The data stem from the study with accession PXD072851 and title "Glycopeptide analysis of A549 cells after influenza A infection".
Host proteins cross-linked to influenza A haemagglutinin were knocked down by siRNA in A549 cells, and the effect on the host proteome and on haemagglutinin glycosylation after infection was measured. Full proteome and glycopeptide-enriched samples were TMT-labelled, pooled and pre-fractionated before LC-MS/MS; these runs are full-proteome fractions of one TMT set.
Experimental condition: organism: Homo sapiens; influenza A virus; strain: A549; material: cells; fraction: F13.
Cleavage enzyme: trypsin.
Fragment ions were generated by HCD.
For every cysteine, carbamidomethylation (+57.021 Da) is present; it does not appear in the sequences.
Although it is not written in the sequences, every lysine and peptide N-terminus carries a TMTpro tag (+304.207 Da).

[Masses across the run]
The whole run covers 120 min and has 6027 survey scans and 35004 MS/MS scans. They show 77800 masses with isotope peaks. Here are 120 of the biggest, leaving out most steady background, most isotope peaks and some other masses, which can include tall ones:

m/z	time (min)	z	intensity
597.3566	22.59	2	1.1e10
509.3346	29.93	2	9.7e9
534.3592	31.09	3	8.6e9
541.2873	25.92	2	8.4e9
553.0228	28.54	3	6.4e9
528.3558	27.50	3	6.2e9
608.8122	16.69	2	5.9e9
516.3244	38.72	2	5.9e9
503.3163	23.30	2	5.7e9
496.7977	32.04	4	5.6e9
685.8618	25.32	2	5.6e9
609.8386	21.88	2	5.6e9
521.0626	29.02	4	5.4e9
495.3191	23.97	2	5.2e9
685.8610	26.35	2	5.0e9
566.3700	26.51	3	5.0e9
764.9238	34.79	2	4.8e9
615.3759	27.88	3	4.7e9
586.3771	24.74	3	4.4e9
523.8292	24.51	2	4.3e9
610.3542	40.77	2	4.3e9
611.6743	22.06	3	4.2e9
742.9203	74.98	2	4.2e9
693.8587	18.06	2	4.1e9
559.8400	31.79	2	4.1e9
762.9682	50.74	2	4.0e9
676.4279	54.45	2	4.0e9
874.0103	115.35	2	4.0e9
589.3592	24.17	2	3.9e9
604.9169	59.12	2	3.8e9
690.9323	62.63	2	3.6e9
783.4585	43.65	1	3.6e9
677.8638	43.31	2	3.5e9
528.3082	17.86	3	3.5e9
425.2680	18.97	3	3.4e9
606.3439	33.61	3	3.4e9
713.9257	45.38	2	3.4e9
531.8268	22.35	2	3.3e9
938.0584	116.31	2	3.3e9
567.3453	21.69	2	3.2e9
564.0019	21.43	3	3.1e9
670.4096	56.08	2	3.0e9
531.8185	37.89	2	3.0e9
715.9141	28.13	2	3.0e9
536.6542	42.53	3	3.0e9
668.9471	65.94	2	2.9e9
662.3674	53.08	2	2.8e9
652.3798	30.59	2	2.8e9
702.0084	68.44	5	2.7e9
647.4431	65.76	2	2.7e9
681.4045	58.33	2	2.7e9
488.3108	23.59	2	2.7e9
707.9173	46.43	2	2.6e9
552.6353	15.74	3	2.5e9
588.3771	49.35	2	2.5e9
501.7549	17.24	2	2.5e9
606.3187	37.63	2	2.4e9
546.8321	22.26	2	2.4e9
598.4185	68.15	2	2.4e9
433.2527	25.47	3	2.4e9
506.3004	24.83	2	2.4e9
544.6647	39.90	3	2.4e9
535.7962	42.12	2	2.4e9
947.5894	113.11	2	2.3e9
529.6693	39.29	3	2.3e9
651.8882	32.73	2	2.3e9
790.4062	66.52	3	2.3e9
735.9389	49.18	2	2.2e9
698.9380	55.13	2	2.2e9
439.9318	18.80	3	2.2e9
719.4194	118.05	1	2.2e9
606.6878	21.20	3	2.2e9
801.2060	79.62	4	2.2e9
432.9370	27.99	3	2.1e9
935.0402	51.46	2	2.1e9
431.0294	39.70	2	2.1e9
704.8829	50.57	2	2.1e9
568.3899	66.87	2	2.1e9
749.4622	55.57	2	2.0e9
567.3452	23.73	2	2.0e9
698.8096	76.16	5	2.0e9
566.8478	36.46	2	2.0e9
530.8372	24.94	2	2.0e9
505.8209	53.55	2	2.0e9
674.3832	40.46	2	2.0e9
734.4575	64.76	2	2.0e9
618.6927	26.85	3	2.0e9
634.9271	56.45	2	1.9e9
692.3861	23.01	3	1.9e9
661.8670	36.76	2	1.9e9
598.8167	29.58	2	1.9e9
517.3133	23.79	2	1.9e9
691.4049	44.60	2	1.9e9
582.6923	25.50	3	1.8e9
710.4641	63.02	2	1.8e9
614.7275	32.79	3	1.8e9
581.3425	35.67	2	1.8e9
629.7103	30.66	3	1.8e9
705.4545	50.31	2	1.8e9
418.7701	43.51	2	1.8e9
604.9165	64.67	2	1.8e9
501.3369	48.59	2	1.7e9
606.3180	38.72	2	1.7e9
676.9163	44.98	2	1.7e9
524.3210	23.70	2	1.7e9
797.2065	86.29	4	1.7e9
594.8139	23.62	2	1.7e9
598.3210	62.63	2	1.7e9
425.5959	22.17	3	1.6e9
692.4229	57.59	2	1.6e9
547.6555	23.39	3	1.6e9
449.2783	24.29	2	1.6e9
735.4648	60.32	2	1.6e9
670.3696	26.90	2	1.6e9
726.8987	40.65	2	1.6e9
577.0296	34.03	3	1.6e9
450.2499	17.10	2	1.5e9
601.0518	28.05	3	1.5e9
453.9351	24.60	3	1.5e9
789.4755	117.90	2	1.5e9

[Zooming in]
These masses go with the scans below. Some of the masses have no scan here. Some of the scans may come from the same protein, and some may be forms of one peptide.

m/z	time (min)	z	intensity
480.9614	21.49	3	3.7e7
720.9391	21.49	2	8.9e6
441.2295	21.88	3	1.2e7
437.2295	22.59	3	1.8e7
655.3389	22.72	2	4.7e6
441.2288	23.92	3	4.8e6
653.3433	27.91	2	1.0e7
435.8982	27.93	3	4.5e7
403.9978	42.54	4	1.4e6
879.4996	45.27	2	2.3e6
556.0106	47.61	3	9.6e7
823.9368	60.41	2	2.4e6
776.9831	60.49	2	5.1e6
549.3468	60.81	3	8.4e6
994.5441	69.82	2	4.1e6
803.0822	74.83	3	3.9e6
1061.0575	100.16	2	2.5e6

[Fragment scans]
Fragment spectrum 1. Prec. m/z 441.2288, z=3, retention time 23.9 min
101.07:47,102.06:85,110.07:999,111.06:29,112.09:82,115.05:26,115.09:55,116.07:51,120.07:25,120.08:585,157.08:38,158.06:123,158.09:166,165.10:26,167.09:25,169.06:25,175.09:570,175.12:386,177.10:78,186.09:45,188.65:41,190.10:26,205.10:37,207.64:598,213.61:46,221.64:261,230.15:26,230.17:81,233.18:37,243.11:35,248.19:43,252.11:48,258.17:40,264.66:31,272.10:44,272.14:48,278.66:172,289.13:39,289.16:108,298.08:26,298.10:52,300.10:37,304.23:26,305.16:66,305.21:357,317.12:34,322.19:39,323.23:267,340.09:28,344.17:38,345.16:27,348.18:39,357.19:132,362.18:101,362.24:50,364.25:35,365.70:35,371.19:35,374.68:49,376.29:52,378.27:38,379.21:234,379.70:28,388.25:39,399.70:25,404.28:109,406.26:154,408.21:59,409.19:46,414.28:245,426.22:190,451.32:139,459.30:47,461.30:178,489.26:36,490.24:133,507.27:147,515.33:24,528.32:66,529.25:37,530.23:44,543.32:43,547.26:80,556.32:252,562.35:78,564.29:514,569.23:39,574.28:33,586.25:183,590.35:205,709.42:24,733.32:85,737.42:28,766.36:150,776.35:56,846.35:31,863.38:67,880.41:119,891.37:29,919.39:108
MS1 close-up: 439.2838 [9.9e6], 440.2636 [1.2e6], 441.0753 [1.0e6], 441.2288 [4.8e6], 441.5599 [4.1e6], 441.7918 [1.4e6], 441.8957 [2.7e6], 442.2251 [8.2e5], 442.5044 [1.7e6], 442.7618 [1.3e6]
Top hit: HNW(+15.99)GQGFR - probable, 90%
From: Derlin-1 (DERL1, Q9BUN8)
Interpreted peaks:
imm. Q: 101.07
imm. H: 110.07
imm. R-NH3: 112.09
imm. F: 120.08
y1-NH3: 158.09
y1: 175.12
int(GF-CO): 177.10
int(GQ): 186.09
int(GF): 205.10
b1^2: 221.64
int(GQG): 243.11
b2^2: 278.66
int(NW(+15.99)-CO): 289.13
y2-NH3: 305.16
cleaved tag: 305.21
int(NW(+15.99)): 317.12
y2: 322.19
y3-NH3: 362.18
b3-NH3^2: 371.19
y3: 379.21
b3^2: 379.70
b4-NH3^2: 399.70
b4^2: 408.21
a1: 414.28
y4-H2O: 489.26
y4-NH3: 490.24
y4: 507.27
a2: 528.32
y5-NH3: 547.26
b2: 556.32
y5: 564.29
y6: 766.36
y7-NH3: 863.38
y7: 880.41

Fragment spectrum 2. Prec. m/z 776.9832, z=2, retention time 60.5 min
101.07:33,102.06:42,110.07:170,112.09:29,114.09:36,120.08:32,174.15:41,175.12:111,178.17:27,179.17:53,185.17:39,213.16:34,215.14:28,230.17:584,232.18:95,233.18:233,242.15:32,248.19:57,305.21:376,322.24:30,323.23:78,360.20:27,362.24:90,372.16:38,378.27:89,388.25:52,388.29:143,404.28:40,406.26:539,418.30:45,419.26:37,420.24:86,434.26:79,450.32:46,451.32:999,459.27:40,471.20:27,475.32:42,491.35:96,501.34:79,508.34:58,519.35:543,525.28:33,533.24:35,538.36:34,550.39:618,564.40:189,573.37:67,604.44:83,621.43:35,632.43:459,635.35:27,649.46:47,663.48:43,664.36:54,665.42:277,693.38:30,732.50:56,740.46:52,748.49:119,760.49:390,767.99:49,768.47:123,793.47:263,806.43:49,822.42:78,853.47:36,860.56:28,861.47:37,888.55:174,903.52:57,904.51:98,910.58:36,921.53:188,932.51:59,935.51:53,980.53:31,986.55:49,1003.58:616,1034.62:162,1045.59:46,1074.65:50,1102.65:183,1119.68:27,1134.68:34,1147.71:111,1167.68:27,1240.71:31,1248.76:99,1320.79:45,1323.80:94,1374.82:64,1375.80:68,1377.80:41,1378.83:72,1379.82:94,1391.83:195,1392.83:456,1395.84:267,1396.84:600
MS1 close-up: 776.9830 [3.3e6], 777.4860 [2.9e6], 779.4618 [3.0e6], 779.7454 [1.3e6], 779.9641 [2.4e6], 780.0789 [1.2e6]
Top hit: TLLQQDVK - secure, 99%
From: Selenoprotein K (SELENOK, Q9Y6D0)
Interpreted peaks:
imm. Q: 101.07
int(LQ): 242.15
cleaved tag: 305.21
a1: 378.27
b1: 406.26
y1: 451.32
a2: 491.35
b2-H2O: 501.34
b2: 519.35
y2: 550.39
a3: 604.44
b3: 632.43
y3: 665.42
a4: 732.50
b4: 760.49
precursor-NH3^2: 768.47
y4: 793.47
b5: 888.55
y5-H2O: 903.52
y5-NH3: 904.51
y5: 921.53
b6-NH3: 986.55
b6: 1003.58
y6: 1034.62
a7: 1074.65
b7: 1102.65
y7: 1147.71

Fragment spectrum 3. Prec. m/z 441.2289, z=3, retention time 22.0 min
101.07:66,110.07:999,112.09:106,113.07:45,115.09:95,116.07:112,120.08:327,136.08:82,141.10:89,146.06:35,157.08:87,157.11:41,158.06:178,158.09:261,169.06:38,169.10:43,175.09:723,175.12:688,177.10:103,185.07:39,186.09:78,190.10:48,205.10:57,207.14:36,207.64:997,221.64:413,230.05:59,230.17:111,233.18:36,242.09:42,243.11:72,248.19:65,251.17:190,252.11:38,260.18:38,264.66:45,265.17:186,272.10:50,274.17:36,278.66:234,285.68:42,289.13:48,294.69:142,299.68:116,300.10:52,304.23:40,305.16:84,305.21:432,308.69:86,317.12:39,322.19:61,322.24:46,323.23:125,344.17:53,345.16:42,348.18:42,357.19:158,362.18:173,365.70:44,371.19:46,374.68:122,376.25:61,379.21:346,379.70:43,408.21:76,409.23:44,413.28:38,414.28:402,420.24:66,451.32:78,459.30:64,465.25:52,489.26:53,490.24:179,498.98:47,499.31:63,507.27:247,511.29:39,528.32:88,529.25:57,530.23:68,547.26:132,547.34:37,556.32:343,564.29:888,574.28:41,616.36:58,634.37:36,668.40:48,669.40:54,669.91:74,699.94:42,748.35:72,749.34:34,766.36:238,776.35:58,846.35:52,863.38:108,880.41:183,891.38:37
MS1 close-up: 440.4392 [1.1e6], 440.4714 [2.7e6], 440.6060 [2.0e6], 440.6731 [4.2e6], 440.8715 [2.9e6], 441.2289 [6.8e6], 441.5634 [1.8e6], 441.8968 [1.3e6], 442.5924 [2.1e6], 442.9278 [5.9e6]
Same precursor as scan 1, but 2 min earlier. Shared peaks include that scan's b4^2, y1, y2, y3, y4, y5, y6 and y7.
Top hit: HNW(+15.99)GQGFR - probable, 90%
From: Derlin-1 (DERL1, Q9BUN8)
Interpreted peaks:
imm. Q: 101.07
imm. H: 110.07
imm. R-NH3: 112.09
imm. F: 120.08
y1-H2O: 157.11
y1-NH3: 158.09
y1: 175.12
int(GF-CO): 177.10
int(GQ): 186.09
int(GF): 205.10
b1^2: 221.64
int(GQG): 243.11
b2^2: 278.66
int(NW(+15.99)-CO): 289.13
y2-NH3: 305.16
cleaved tag: 305.21
int(NW(+15.99)): 317.12
y2: 322.19
y3-NH3: 362.18
b3-NH3^2: 371.19
y3: 379.21
b3^2: 379.70
b4^2: 408.21
a1: 414.28
y4-H2O: 489.26
y4-NH3: 490.24
y4: 507.27
a2: 528.32
y5-NH3: 547.26
b2: 556.32
y5: 564.29
y6-NH3: 749.34
y6: 766.36
y7-NH3: 863.38
y7: 880.41

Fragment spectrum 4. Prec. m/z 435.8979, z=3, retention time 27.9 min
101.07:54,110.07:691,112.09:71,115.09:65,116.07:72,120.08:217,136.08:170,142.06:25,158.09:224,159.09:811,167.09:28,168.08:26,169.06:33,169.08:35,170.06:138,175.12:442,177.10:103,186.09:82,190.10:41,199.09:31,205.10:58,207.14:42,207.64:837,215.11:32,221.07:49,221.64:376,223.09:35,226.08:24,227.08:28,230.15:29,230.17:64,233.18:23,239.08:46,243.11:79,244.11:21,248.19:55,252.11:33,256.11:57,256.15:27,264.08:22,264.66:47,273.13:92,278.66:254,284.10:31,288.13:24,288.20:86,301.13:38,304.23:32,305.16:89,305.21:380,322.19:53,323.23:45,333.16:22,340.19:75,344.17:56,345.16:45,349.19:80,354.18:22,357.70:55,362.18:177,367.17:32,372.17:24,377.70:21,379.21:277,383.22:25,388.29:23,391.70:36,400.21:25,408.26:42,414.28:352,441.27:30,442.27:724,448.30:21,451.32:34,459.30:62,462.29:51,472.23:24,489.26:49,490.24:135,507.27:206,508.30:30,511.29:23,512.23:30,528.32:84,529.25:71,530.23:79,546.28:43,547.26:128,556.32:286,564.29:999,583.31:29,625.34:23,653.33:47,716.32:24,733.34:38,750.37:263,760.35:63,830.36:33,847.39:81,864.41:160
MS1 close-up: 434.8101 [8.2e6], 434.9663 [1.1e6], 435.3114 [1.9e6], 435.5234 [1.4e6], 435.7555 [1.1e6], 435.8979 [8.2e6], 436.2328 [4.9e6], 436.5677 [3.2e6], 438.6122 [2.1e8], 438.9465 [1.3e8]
Compared with scan 1, this peptide measures about 15.99 Da lighter. Recurring here: scan 1's b1^2, b2, b2^2, y1, y2, y3, y4 and y5. Shifted by that mass, divided by the ion's charge: that scan's b4^2 to 400.21, y6 to 750.37, y7 to 864.41.
Top hit: HNWGQGFR - secure, 99%
From: Derlin-1 (DERL1, Q9BUN8)
Interpreted peaks:
imm. Q: 101.07
imm. H: 110.07
imm. R-NH3: 112.09
imm. F: 120.08
y1-NH3: 158.09
imm. W: 159.09
y1: 175.12
int(GF-CO): 177.10
int(GQ): 186.09
int(GF): 205.10
b1^2: 221.64
int(GQG): 243.11
int(WG): 244.11
int(NW-CO): 273.13
b2^2: 278.66
int(NW): 301.13
y2-NH3: 305.16
cleaved tag: 305.21
y2: 322.19
int(QGF): 333.16
y3-NH3: 362.18
y6-NH3^2: 367.17
int(WGQ): 372.17
y3: 379.21
b4-NH3^2: 391.70
b4^2: 400.21
a1: 414.28
b1: 442.27
y4-H2O: 489.26
y4-NH3: 490.24
y4: 507.27
a2: 528.32
y5-NH3: 547.26
b2: 556.32
y5: 564.29
y6-NH3: 733.34
y6: 750.37
y7-NH3: 847.39
y7: 864.41

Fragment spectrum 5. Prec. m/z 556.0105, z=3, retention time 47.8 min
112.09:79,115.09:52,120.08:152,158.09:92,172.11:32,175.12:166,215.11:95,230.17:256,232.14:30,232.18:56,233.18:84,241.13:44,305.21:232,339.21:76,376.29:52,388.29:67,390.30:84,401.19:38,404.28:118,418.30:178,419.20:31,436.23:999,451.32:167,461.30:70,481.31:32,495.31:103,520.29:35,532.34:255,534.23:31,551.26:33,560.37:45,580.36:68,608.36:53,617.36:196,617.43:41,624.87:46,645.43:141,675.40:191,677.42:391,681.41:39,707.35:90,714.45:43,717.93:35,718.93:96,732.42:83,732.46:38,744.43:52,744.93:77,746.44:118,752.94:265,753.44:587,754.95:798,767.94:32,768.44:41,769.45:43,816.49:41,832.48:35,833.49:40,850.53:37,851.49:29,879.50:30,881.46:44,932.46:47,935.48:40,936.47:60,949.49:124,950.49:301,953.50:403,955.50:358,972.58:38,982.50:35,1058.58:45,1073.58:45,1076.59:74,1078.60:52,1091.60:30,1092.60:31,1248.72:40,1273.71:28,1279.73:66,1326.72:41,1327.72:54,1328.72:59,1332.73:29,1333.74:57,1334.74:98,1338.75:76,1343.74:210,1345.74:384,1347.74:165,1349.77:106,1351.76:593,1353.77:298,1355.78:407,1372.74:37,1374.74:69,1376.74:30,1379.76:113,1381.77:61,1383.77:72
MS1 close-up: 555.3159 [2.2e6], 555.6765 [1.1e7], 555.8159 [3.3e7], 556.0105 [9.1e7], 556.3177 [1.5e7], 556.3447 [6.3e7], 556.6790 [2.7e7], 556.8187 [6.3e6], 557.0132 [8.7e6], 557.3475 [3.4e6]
Top hit: LNLSTRPEK - probable, 90%
From: Threonine--tRNA ligase 1, cytoplasmic (TARS1, P26639)
Interpreted peaks:
imm. R-NH3: 112.09
cleaved tag: 305.21
y3^2: 339.21
a1: 390.30
b1: 418.30
y1: 451.32
b6^2: 495.31
b2: 532.34
y2: 580.36
b8^2: 608.36
a3: 617.43
y8^2: 624.87
b3: 645.43
y3: 677.42
b4-H2O: 714.45
b4: 732.46
b6-NH3: 972.58
y8: 1248.72

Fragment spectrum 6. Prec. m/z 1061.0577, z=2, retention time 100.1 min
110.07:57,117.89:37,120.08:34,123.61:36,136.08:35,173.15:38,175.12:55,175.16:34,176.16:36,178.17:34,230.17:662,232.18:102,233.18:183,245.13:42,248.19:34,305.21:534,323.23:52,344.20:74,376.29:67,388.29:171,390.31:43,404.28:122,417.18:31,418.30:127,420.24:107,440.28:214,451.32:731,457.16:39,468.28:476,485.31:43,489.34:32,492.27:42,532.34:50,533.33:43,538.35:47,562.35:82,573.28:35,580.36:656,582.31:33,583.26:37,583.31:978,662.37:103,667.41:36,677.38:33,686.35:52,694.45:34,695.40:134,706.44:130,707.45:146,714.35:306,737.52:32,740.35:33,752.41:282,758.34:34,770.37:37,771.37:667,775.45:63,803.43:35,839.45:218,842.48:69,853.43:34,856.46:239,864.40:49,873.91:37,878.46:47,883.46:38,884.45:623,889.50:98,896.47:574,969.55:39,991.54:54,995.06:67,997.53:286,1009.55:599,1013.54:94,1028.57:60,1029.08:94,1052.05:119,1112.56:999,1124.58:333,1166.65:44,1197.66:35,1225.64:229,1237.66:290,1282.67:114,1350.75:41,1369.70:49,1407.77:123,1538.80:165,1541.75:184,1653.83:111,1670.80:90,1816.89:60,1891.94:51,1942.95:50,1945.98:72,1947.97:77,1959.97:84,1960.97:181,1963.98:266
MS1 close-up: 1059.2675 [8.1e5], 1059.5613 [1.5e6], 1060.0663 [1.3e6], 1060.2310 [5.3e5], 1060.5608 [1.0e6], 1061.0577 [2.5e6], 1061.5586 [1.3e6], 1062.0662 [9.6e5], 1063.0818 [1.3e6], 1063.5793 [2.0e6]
Top hit: YDMGILDLGSGDEK - secure, 99%
From: Protein strawberry notch homolog 1 (SBNO1, A3KN83)
Interpreted peaks:
imm. Y: 136.08
cleaved tag: 305.21
int(DMGI): 417.18
a1: 440.28
y1: 451.32
b1: 468.28
y2-H2O: 562.35
y2: 580.36
b2: 583.31
y3-H2O: 677.38
a3: 686.35
y3: 695.40
b3: 714.35
y4: 752.41
b4: 771.37
y5: 839.45
a5: 856.46
y6-H2O: 878.46
b5: 884.45
y6: 896.47
a6: 969.55
y7-H2O: 991.54
b6: 997.53
y7: 1009.55
precursor-H2O^2: 1052.05
b7: 1112.56
y8: 1124.58
a8: 1197.66
b8: 1225.64
y9: 1237.66
b9: 1282.67
y10: 1350.75
b10: 1369.70
y11: 1407.77
y12: 1538.80
b12: 1541.75
y13: 1653.83
b13: 1670.80

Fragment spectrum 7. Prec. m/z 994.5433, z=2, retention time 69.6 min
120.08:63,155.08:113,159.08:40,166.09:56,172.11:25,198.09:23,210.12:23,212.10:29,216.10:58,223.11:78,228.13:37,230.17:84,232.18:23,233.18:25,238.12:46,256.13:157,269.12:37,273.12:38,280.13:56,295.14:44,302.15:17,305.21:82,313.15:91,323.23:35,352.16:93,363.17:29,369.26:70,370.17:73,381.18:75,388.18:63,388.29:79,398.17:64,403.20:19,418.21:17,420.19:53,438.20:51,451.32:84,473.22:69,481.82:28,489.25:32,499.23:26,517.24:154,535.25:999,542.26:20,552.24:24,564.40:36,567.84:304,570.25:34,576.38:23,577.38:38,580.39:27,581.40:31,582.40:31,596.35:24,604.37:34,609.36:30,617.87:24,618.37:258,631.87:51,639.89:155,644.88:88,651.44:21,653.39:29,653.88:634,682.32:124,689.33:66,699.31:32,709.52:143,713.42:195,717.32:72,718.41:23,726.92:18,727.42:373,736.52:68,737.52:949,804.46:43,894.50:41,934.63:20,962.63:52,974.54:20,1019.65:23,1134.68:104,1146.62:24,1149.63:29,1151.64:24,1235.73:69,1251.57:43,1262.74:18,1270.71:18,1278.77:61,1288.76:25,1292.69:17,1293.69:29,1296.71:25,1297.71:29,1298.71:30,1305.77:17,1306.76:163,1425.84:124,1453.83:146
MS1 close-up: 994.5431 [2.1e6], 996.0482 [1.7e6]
Top hit: KPGAGDTAFPGTGGF - secure, 99%
From: RNA-binding protein 14 (RBM14, Q96PK6)
Interpreted peaks:
imm. F: 120.08
int(PG): 155.08
int(GT): 159.08
y1: 166.09
int(GTG-H2O): 198.09
int(GTG): 216.10
y2: 223.11
int(PGT-H2O): 238.12
int(PGT): 256.13
int(GTGG): 273.12
y3: 280.13
int(FPG): 302.15
cleaved tag: 305.21
int(PGTG): 313.15
y4-H2O: 363.17
int(PGTGG): 370.17
y4: 381.18
int(PGAGD): 398.17
int(FPGT): 403.20
y5-H2O: 420.19
y5: 438.20
y6-H2O: 517.24
y6: 535.25
b7-H2O^2: 609.36
b7^2: 618.37
b8-H2O^2: 644.88
b8^2: 653.88
y7: 682.32
a1: 709.52
b9-H2O^2: 718.41
b9^2: 727.42
b1: 737.52
b11^2: 804.46
a4: 934.63
b4: 962.63
b5: 1019.65
b6: 1134.68
b7: 1235.73
y14: 1251.57
a8: 1278.77
b8-H2O: 1288.76
b8: 1306.76
a9: 1425.84
b9: 1453.83

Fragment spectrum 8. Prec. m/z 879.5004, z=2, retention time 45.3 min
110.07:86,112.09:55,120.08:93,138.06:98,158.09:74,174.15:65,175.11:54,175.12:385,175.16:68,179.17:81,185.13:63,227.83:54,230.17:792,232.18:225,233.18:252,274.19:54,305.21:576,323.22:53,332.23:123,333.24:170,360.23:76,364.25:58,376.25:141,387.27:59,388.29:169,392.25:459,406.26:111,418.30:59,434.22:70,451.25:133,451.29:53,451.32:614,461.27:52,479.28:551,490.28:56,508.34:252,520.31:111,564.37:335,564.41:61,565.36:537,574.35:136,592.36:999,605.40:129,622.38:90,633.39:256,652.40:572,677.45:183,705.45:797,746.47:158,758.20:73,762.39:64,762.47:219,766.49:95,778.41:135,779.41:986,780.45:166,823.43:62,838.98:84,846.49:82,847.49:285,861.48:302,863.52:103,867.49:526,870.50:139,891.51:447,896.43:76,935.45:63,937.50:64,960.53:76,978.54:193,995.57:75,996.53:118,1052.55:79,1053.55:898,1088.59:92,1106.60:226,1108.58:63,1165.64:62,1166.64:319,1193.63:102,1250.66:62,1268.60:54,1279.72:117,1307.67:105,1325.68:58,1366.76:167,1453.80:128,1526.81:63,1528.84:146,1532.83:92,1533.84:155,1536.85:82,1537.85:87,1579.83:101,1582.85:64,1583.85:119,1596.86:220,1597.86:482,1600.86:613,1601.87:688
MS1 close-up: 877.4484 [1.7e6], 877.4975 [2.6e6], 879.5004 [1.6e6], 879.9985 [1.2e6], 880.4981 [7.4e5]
Top hit: SSLIGESQSGGK - secure, 99%
From: Protein strawberry notch homolog 1 (SBNO1, A3KN83)
Interpreted peaks:
cleaved tag: 305.21
a1: 364.25
b1: 392.25
a2: 451.29
y1: 451.32
b2-H2O: 461.27
b2: 479.28
y2: 508.34
a3: 564.37
y3: 565.36
b3-H2O: 574.35
b3: 592.36
y4: 652.40
a4: 677.45
b4: 705.45
b5: 762.47
y5: 780.45
a6: 863.52
y6: 867.49
precursor-H2O^2: 870.50
b6: 891.51
b7-H2O: 960.53
b7: 978.54
y7: 996.53
y8: 1053.55
b8-H2O: 1088.59
b8: 1106.60
a9: 1165.64
y9: 1166.64
b9: 1193.63
b10: 1250.66
y10: 1279.72
b11: 1307.67
y11: 1366.76

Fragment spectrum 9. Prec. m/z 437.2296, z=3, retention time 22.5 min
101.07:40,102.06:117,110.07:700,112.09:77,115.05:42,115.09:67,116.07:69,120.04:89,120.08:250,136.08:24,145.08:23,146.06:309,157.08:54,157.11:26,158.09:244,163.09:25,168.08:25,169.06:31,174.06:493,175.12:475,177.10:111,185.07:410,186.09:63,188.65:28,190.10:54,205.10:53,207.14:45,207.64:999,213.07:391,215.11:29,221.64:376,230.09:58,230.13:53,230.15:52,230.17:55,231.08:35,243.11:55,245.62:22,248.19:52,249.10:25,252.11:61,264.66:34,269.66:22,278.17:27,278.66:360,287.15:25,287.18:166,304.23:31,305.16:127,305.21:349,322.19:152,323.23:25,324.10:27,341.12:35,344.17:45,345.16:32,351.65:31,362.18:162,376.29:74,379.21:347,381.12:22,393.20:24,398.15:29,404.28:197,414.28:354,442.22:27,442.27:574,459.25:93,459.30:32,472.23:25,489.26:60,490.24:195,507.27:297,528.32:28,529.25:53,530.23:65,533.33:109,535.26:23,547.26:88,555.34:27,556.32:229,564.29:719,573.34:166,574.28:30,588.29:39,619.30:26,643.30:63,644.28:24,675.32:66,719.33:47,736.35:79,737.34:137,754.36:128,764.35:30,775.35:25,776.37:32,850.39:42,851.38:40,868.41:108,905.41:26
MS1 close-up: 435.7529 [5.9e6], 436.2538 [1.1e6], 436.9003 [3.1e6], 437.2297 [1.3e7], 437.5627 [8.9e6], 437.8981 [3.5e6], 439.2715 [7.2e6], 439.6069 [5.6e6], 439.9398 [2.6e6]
Against scan 4, this peptide measures about 4.00 Da heavier. The peaks in common include scan 4's b1^2, b2, b2^2, y1, y2, y3, y4 and y5. Moved by the same mass: that scan's y6 to 754.36, y7 to 868.41.
Top hit: HNW(+3.99)GQGFR - probable, 90%
From: Derlin-1 (DERL1, Q9BUN8)
Interpreted peaks:
imm. Q: 101.07
imm. H: 110.07
imm. R-NH3: 112.09
imm. F: 120.08
y1-H2O: 157.11
y1-NH3: 158.09
y1: 175.12
int(GF-CO): 177.10
int(GQ): 186.09
int(GF): 205.10
b1^2: 221.64
int(GQG): 243.11
y4-NH3^2: 245.62
b2-H2O^2: 269.66
b2^2: 278.66
y2-NH3: 305.16
cleaved tag: 305.21
y2: 322.19
y3-NH3: 362.18
y3: 379.21
b4-H2O^2: 393.20
a1: 414.28
b1: 442.27
y4-H2O: 489.26
y4-NH3: 490.24
y4: 507.27
a2: 528.32
y5-NH3: 547.26
b2: 556.32
y5: 564.29
y6-NH3: 737.34
y6: 754.36
y7-NH3: 851.38
y7: 868.41

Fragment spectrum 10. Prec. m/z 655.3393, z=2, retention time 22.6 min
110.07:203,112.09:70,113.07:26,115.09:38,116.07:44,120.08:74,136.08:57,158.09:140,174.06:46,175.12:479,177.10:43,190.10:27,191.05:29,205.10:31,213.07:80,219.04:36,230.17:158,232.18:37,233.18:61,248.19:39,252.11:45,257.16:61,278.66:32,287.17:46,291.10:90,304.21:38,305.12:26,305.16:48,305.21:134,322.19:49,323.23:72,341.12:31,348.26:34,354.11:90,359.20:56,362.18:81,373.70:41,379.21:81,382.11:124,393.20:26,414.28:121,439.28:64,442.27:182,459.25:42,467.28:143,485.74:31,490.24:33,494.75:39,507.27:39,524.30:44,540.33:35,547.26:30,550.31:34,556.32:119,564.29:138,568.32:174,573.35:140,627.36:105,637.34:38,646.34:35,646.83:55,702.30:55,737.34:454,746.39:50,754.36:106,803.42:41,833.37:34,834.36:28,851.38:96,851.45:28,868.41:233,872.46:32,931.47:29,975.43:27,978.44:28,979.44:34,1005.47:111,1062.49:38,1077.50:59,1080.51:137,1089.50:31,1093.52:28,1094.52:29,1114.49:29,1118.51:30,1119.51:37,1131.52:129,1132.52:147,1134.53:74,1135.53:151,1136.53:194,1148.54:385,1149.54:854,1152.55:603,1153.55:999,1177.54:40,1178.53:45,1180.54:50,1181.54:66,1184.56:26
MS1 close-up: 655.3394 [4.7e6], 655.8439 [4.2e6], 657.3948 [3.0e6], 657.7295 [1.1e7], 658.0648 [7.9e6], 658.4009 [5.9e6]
The same neutral mass as scan 9, at another charge and at about the same time. Recurring here: scan 9's b2, y1, y2, y3, y4, y5, y6 and y7.
Top hit: HNW(+3.99)GQGFR - probable, 90%
From: Derlin-1 (DERL1, Q9BUN8)
Interpreted peaks:
imm. H: 110.07
imm. R-NH3: 112.09
imm. F: 120.08
y1-NH3: 158.09
y1: 175.12
y2-NH3: 305.16
cleaved tag: 305.21
y2: 322.19
y3-NH3: 362.18
y3: 379.21
b4-H2O^2: 393.20
a1: 414.28
b1: 442.27
b6-H2O^2: 485.74
y4-NH3: 490.24
b6^2: 494.75
y4: 507.27
y5-NH3: 547.26
b2: 556.32
y5: 564.29
precursor-H2O^2: 646.34
precursor-NH3^2: 646.83
y6-NH3: 737.34
b3: 746.39
y6: 754.36
b4: 803.42
y7-NH3: 851.38
y7: 868.41
b5: 931.47

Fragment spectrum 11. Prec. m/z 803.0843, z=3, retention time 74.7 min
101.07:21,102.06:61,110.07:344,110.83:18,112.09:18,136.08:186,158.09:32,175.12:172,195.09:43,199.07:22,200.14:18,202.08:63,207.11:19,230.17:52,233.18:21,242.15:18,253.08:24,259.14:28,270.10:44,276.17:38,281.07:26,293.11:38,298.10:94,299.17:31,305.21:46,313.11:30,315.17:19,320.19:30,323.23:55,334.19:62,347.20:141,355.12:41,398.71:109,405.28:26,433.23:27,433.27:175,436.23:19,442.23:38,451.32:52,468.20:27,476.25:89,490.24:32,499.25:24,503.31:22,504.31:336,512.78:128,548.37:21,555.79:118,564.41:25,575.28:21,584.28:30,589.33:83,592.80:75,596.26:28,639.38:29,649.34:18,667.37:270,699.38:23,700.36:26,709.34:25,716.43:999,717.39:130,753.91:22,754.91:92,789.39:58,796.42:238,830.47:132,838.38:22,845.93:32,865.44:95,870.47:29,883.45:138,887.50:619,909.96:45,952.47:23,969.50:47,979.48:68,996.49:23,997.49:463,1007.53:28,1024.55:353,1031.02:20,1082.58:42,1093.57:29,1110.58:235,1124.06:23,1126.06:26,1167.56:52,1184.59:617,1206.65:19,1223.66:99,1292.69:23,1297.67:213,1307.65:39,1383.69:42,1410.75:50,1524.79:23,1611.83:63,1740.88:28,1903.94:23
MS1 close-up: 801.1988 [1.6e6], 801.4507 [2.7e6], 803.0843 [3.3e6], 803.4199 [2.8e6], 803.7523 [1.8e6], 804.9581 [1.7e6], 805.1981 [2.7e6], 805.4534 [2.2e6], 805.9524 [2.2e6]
Top hit: QAYESNLICHGLQLEATR - secure, 99%
From: Anoctamin-6 (ANO6, Q4KMQ2)
Interpreted peaks:
imm. Q: 101.07
imm. E: 102.06
imm. H: 110.07
imm. R-NH3: 112.09
imm. Y: 136.08
y1-NH3: 158.09
y1: 175.12
int(HG): 195.09
int(SN): 202.08
int(LQ): 242.15
y2-NH3: 259.14
int(CH-CO): 270.10
y2: 276.17
int(YE): 293.11
int(CH): 298.10
int(GLQ): 299.17
cleaved tag: 305.21
int(SNL): 315.17
y3: 347.20
int(CHG): 355.12
a1: 405.28
b1: 433.27
int(HGLQ): 436.23
int(QLEA): 442.23
int(ICHG): 468.20
y4: 476.25
b2: 504.31
y9^2: 512.78
y10-NH3^2: 584.28
y5: 589.33
y10^2: 592.80
a3: 639.38
y11^2: 649.34
b3: 667.37
y6-H2O: 699.38
y6-NH3: 700.36
y6: 717.39
b11^2: 789.39
b4: 796.42
y7: 830.47
b12^2: 845.93
b5-H2O: 865.44
y8-NH3: 870.47
b5: 883.45
y8: 887.50
b13^2: 909.96
y16^2: 952.47
a6: 969.50
b6-H2O: 979.48
b6: 997.49
y9-NH3: 1007.53
y9: 1024.55
b15^2: 1031.02
a7: 1082.58
b7: 1110.58
y10-NH3: 1167.56
y10: 1184.59
b8: 1223.66
y11: 1297.67
b9: 1383.69
y12: 1410.75
y13: 1524.79
y14: 1611.83
y15: 1740.88
y16: 1903.94

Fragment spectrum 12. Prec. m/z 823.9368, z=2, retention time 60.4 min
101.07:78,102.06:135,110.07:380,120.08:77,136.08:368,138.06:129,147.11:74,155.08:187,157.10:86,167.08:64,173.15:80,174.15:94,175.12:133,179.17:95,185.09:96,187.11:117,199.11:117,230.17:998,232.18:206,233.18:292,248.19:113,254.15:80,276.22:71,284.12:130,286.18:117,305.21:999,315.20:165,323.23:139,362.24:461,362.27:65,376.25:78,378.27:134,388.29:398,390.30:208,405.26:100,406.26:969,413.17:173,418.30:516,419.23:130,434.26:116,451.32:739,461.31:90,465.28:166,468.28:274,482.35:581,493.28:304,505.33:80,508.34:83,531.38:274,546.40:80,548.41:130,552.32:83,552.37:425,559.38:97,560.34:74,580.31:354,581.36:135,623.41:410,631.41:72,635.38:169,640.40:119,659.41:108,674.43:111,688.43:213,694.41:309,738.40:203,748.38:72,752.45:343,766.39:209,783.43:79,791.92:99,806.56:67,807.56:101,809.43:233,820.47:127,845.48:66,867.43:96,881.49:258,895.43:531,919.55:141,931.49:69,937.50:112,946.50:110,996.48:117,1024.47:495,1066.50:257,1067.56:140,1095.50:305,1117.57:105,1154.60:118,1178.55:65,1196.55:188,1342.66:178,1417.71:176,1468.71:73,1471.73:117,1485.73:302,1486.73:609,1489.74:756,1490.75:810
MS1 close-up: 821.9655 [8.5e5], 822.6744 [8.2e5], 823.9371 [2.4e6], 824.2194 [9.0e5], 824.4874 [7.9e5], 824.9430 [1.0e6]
Top hit: GMSWEEATK - secure, 99%
From: Protein strawberry notch homolog 1 (SBNO1, A3KN83)
Interpreted peaks:
imm. E: 102.06
cleaved tag: 305.21
b1: 362.24
y1: 451.32
a2: 465.28
b2: 493.28
a3: 552.32
y2: 552.37
b3: 580.31
y3: 623.41
a4: 738.40
b4-H2O: 748.38
y4: 752.45
b4: 766.39
a5: 867.43
y5: 881.49
b5: 895.43
a6: 996.48
b6: 1024.47
y6: 1067.56
b7: 1095.50
y7: 1154.60
b8-H2O: 1178.55
b8: 1196.55

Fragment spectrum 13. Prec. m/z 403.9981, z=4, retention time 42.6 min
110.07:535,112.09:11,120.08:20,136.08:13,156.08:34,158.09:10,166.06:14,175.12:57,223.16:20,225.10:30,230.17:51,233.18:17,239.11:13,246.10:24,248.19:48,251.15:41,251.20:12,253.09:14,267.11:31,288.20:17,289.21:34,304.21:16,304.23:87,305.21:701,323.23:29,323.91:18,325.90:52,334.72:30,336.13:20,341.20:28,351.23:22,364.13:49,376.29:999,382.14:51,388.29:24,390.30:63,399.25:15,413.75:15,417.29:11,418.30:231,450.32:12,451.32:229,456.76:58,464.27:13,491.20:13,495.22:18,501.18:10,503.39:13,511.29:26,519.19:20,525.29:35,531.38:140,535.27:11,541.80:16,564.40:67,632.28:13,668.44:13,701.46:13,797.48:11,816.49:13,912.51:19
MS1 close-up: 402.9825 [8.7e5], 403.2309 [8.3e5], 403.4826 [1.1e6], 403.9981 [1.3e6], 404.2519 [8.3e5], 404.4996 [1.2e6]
Top hit: LLHEN(+0.98)HLK - secure, 99%
From: Anoctamin-6 (ANO6, Q4KMQ2)
Interpreted peaks:
imm. H: 110.07
cleaved tag: 305.21
b3^2: 334.72
y3^2: 351.23
int(HEN(+0.98)-H2O): 364.13
int(HEN(+0.98)): 382.14
a1: 390.30
b4^2: 399.25
b1: 418.30
y1: 451.32
b5^2: 456.76
y5-H2O^2: 464.27
int(LHEN(+0.98)): 495.22
a2: 503.39
int(HEN(+0.98)H): 519.19
b6^2: 525.29
b2: 531.38
y6^2: 541.80
y2: 564.40
b3: 668.44
y3: 701.46
b4: 797.48
y4: 816.49
b5: 912.51

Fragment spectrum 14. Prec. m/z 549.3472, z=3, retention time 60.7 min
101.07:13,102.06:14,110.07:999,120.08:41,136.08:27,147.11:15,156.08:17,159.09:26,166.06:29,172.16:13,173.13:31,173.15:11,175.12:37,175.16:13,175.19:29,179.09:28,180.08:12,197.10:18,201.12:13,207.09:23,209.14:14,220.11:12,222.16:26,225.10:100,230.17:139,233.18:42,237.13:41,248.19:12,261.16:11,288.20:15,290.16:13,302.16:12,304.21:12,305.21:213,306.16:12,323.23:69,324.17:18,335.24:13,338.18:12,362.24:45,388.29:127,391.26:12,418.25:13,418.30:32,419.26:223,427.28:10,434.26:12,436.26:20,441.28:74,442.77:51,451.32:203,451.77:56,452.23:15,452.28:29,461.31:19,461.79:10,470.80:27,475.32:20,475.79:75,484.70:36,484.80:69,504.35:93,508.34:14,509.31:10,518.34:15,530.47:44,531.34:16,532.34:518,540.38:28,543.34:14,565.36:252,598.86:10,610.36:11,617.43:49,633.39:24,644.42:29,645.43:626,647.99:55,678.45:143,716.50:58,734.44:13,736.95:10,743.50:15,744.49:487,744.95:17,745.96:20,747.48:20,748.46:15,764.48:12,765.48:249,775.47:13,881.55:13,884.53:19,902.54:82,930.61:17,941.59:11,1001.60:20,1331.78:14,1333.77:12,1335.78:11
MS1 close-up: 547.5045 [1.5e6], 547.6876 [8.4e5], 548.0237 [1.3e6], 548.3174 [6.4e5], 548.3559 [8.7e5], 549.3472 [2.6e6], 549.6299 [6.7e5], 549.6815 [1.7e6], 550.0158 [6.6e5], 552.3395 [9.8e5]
Top hit: NILVHSLNK - secure, 99%
From: Protein strawberry notch homolog 1 (SBNO1, A3KN83)
Interpreted peaks:
imm. H: 110.07
int(SL-CO): 173.13
int(HS-CO): 197.10
int(SL): 201.12
int(HS-H2O): 207.09
int(VH-CO): 209.14
int(HS): 225.10
int(VH): 237.13
cleaved tag: 305.21
int(VHS-H2O): 306.16
int(VHS): 324.17
int(HSL): 338.18
a1: 391.26
b1: 419.26
b5^2: 441.28
y5-H2O^2: 442.77
y1: 451.32
y5^2: 451.77
int(HSLN): 452.23
b6-H2O^2: 475.79
b6^2: 484.80
a2: 504.35
b2: 532.34
precursor-H2O^3: 543.34
y2: 565.36
a3: 617.43
b3: 645.43
y3: 678.45
a4: 716.50
b4: 744.49
y4-H2O: 747.48
y4: 765.48
b5: 881.55
y5-H2O: 884.53
y5: 902.54
y6: 1001.60

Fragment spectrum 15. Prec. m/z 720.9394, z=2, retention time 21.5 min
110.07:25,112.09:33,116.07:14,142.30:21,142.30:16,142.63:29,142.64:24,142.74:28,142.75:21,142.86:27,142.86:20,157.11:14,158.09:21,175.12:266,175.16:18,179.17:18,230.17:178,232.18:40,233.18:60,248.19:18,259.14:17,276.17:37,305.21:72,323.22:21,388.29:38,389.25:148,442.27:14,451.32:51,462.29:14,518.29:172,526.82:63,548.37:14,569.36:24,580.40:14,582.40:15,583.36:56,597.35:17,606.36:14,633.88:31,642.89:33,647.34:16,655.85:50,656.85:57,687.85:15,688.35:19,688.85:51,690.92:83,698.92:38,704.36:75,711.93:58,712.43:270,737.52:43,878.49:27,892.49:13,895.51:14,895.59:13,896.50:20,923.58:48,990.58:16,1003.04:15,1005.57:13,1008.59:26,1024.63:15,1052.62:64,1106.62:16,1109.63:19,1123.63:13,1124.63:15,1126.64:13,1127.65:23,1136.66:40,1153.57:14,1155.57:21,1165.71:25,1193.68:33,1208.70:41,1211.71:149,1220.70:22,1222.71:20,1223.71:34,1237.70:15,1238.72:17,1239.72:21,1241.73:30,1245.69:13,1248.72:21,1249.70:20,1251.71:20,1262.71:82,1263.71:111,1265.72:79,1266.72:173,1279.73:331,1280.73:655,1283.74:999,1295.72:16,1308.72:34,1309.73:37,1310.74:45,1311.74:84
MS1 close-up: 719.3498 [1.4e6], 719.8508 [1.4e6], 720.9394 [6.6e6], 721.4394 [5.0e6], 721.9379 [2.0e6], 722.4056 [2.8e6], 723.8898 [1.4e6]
Top hit: KGEEITR - secure, 99%
From: Protein strawberry notch homolog 1 (SBNO1, A3KN83)
Interpreted peaks:
imm. R-NH3: 112.09
y1-H2O: 157.11
y1-NH3: 158.09
y1: 175.12
y2-NH3: 259.14
y2: 276.17
cleaved tag: 305.21
y3: 389.25
y4: 518.29
b4^2: 526.82
b5^2: 583.36
b6^2: 633.88
y5: 647.34
y6: 704.36
precursor-H2O^2: 711.93
precursor-NH3^2: 712.43
b1: 737.52
a3: 895.59
b3: 923.58
a4: 1024.63
b4: 1052.62
b5: 1165.71

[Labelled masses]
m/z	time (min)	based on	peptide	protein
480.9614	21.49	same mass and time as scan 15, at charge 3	KGEEITR	SBNO1
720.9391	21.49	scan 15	KGEEITR	SBNO1
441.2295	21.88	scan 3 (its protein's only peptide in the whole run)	HNW(+15.99)GQGFR	DERL1 (rests on one peptide)
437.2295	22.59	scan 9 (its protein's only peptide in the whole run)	HNW(+3.99)GQGFR	DERL1 (rests on one peptide)
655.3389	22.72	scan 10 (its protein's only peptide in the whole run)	HNW(+3.99)GQGFR	DERL1 (rests on one peptide)
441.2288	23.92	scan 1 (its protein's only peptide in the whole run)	HNW(+15.99)GQGFR	DERL1 (rests on one peptide)
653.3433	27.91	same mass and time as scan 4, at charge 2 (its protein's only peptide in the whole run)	HNWGQGFR	DERL1 (rests on one peptide)
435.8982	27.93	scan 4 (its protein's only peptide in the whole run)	HNWGQGFR	DERL1 (rests on one peptide)
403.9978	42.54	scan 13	LLHEN(+0.98)HLK	ANO6
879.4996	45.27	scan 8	SSLIGESQSGGK	SBNO1
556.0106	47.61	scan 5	LNLSTRPEK	TARS1
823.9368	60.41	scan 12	GMSWEEATK	SBNO1
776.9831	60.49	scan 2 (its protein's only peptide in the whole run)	TLLQQDVK	SELENOK (rests on one peptide)
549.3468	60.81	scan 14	NILVHSLNK	SBNO1
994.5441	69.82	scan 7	KPGAGDTAFPGTGGF	RBM14
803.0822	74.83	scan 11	QAYESNLICHGLQLEATR	ANO6
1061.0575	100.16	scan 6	YDMGILDLGSGDEK	SBNO1

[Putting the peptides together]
- Scans 6, 8, 12, 14 and 15: 5 peptides of Protein strawberry notch homolog 1 (SBNO1, A3KN83). These scans cover residues 370-378, 402-413, 708-714, 1142-1155 and 1185-1193 of its 1393 residues.
- Scans 11 and 13: 2 peptides of Anoctamin-6 (ANO6, Q4KMQ2). These scans cover residues 97-114 and 877-884 of its 910 residues.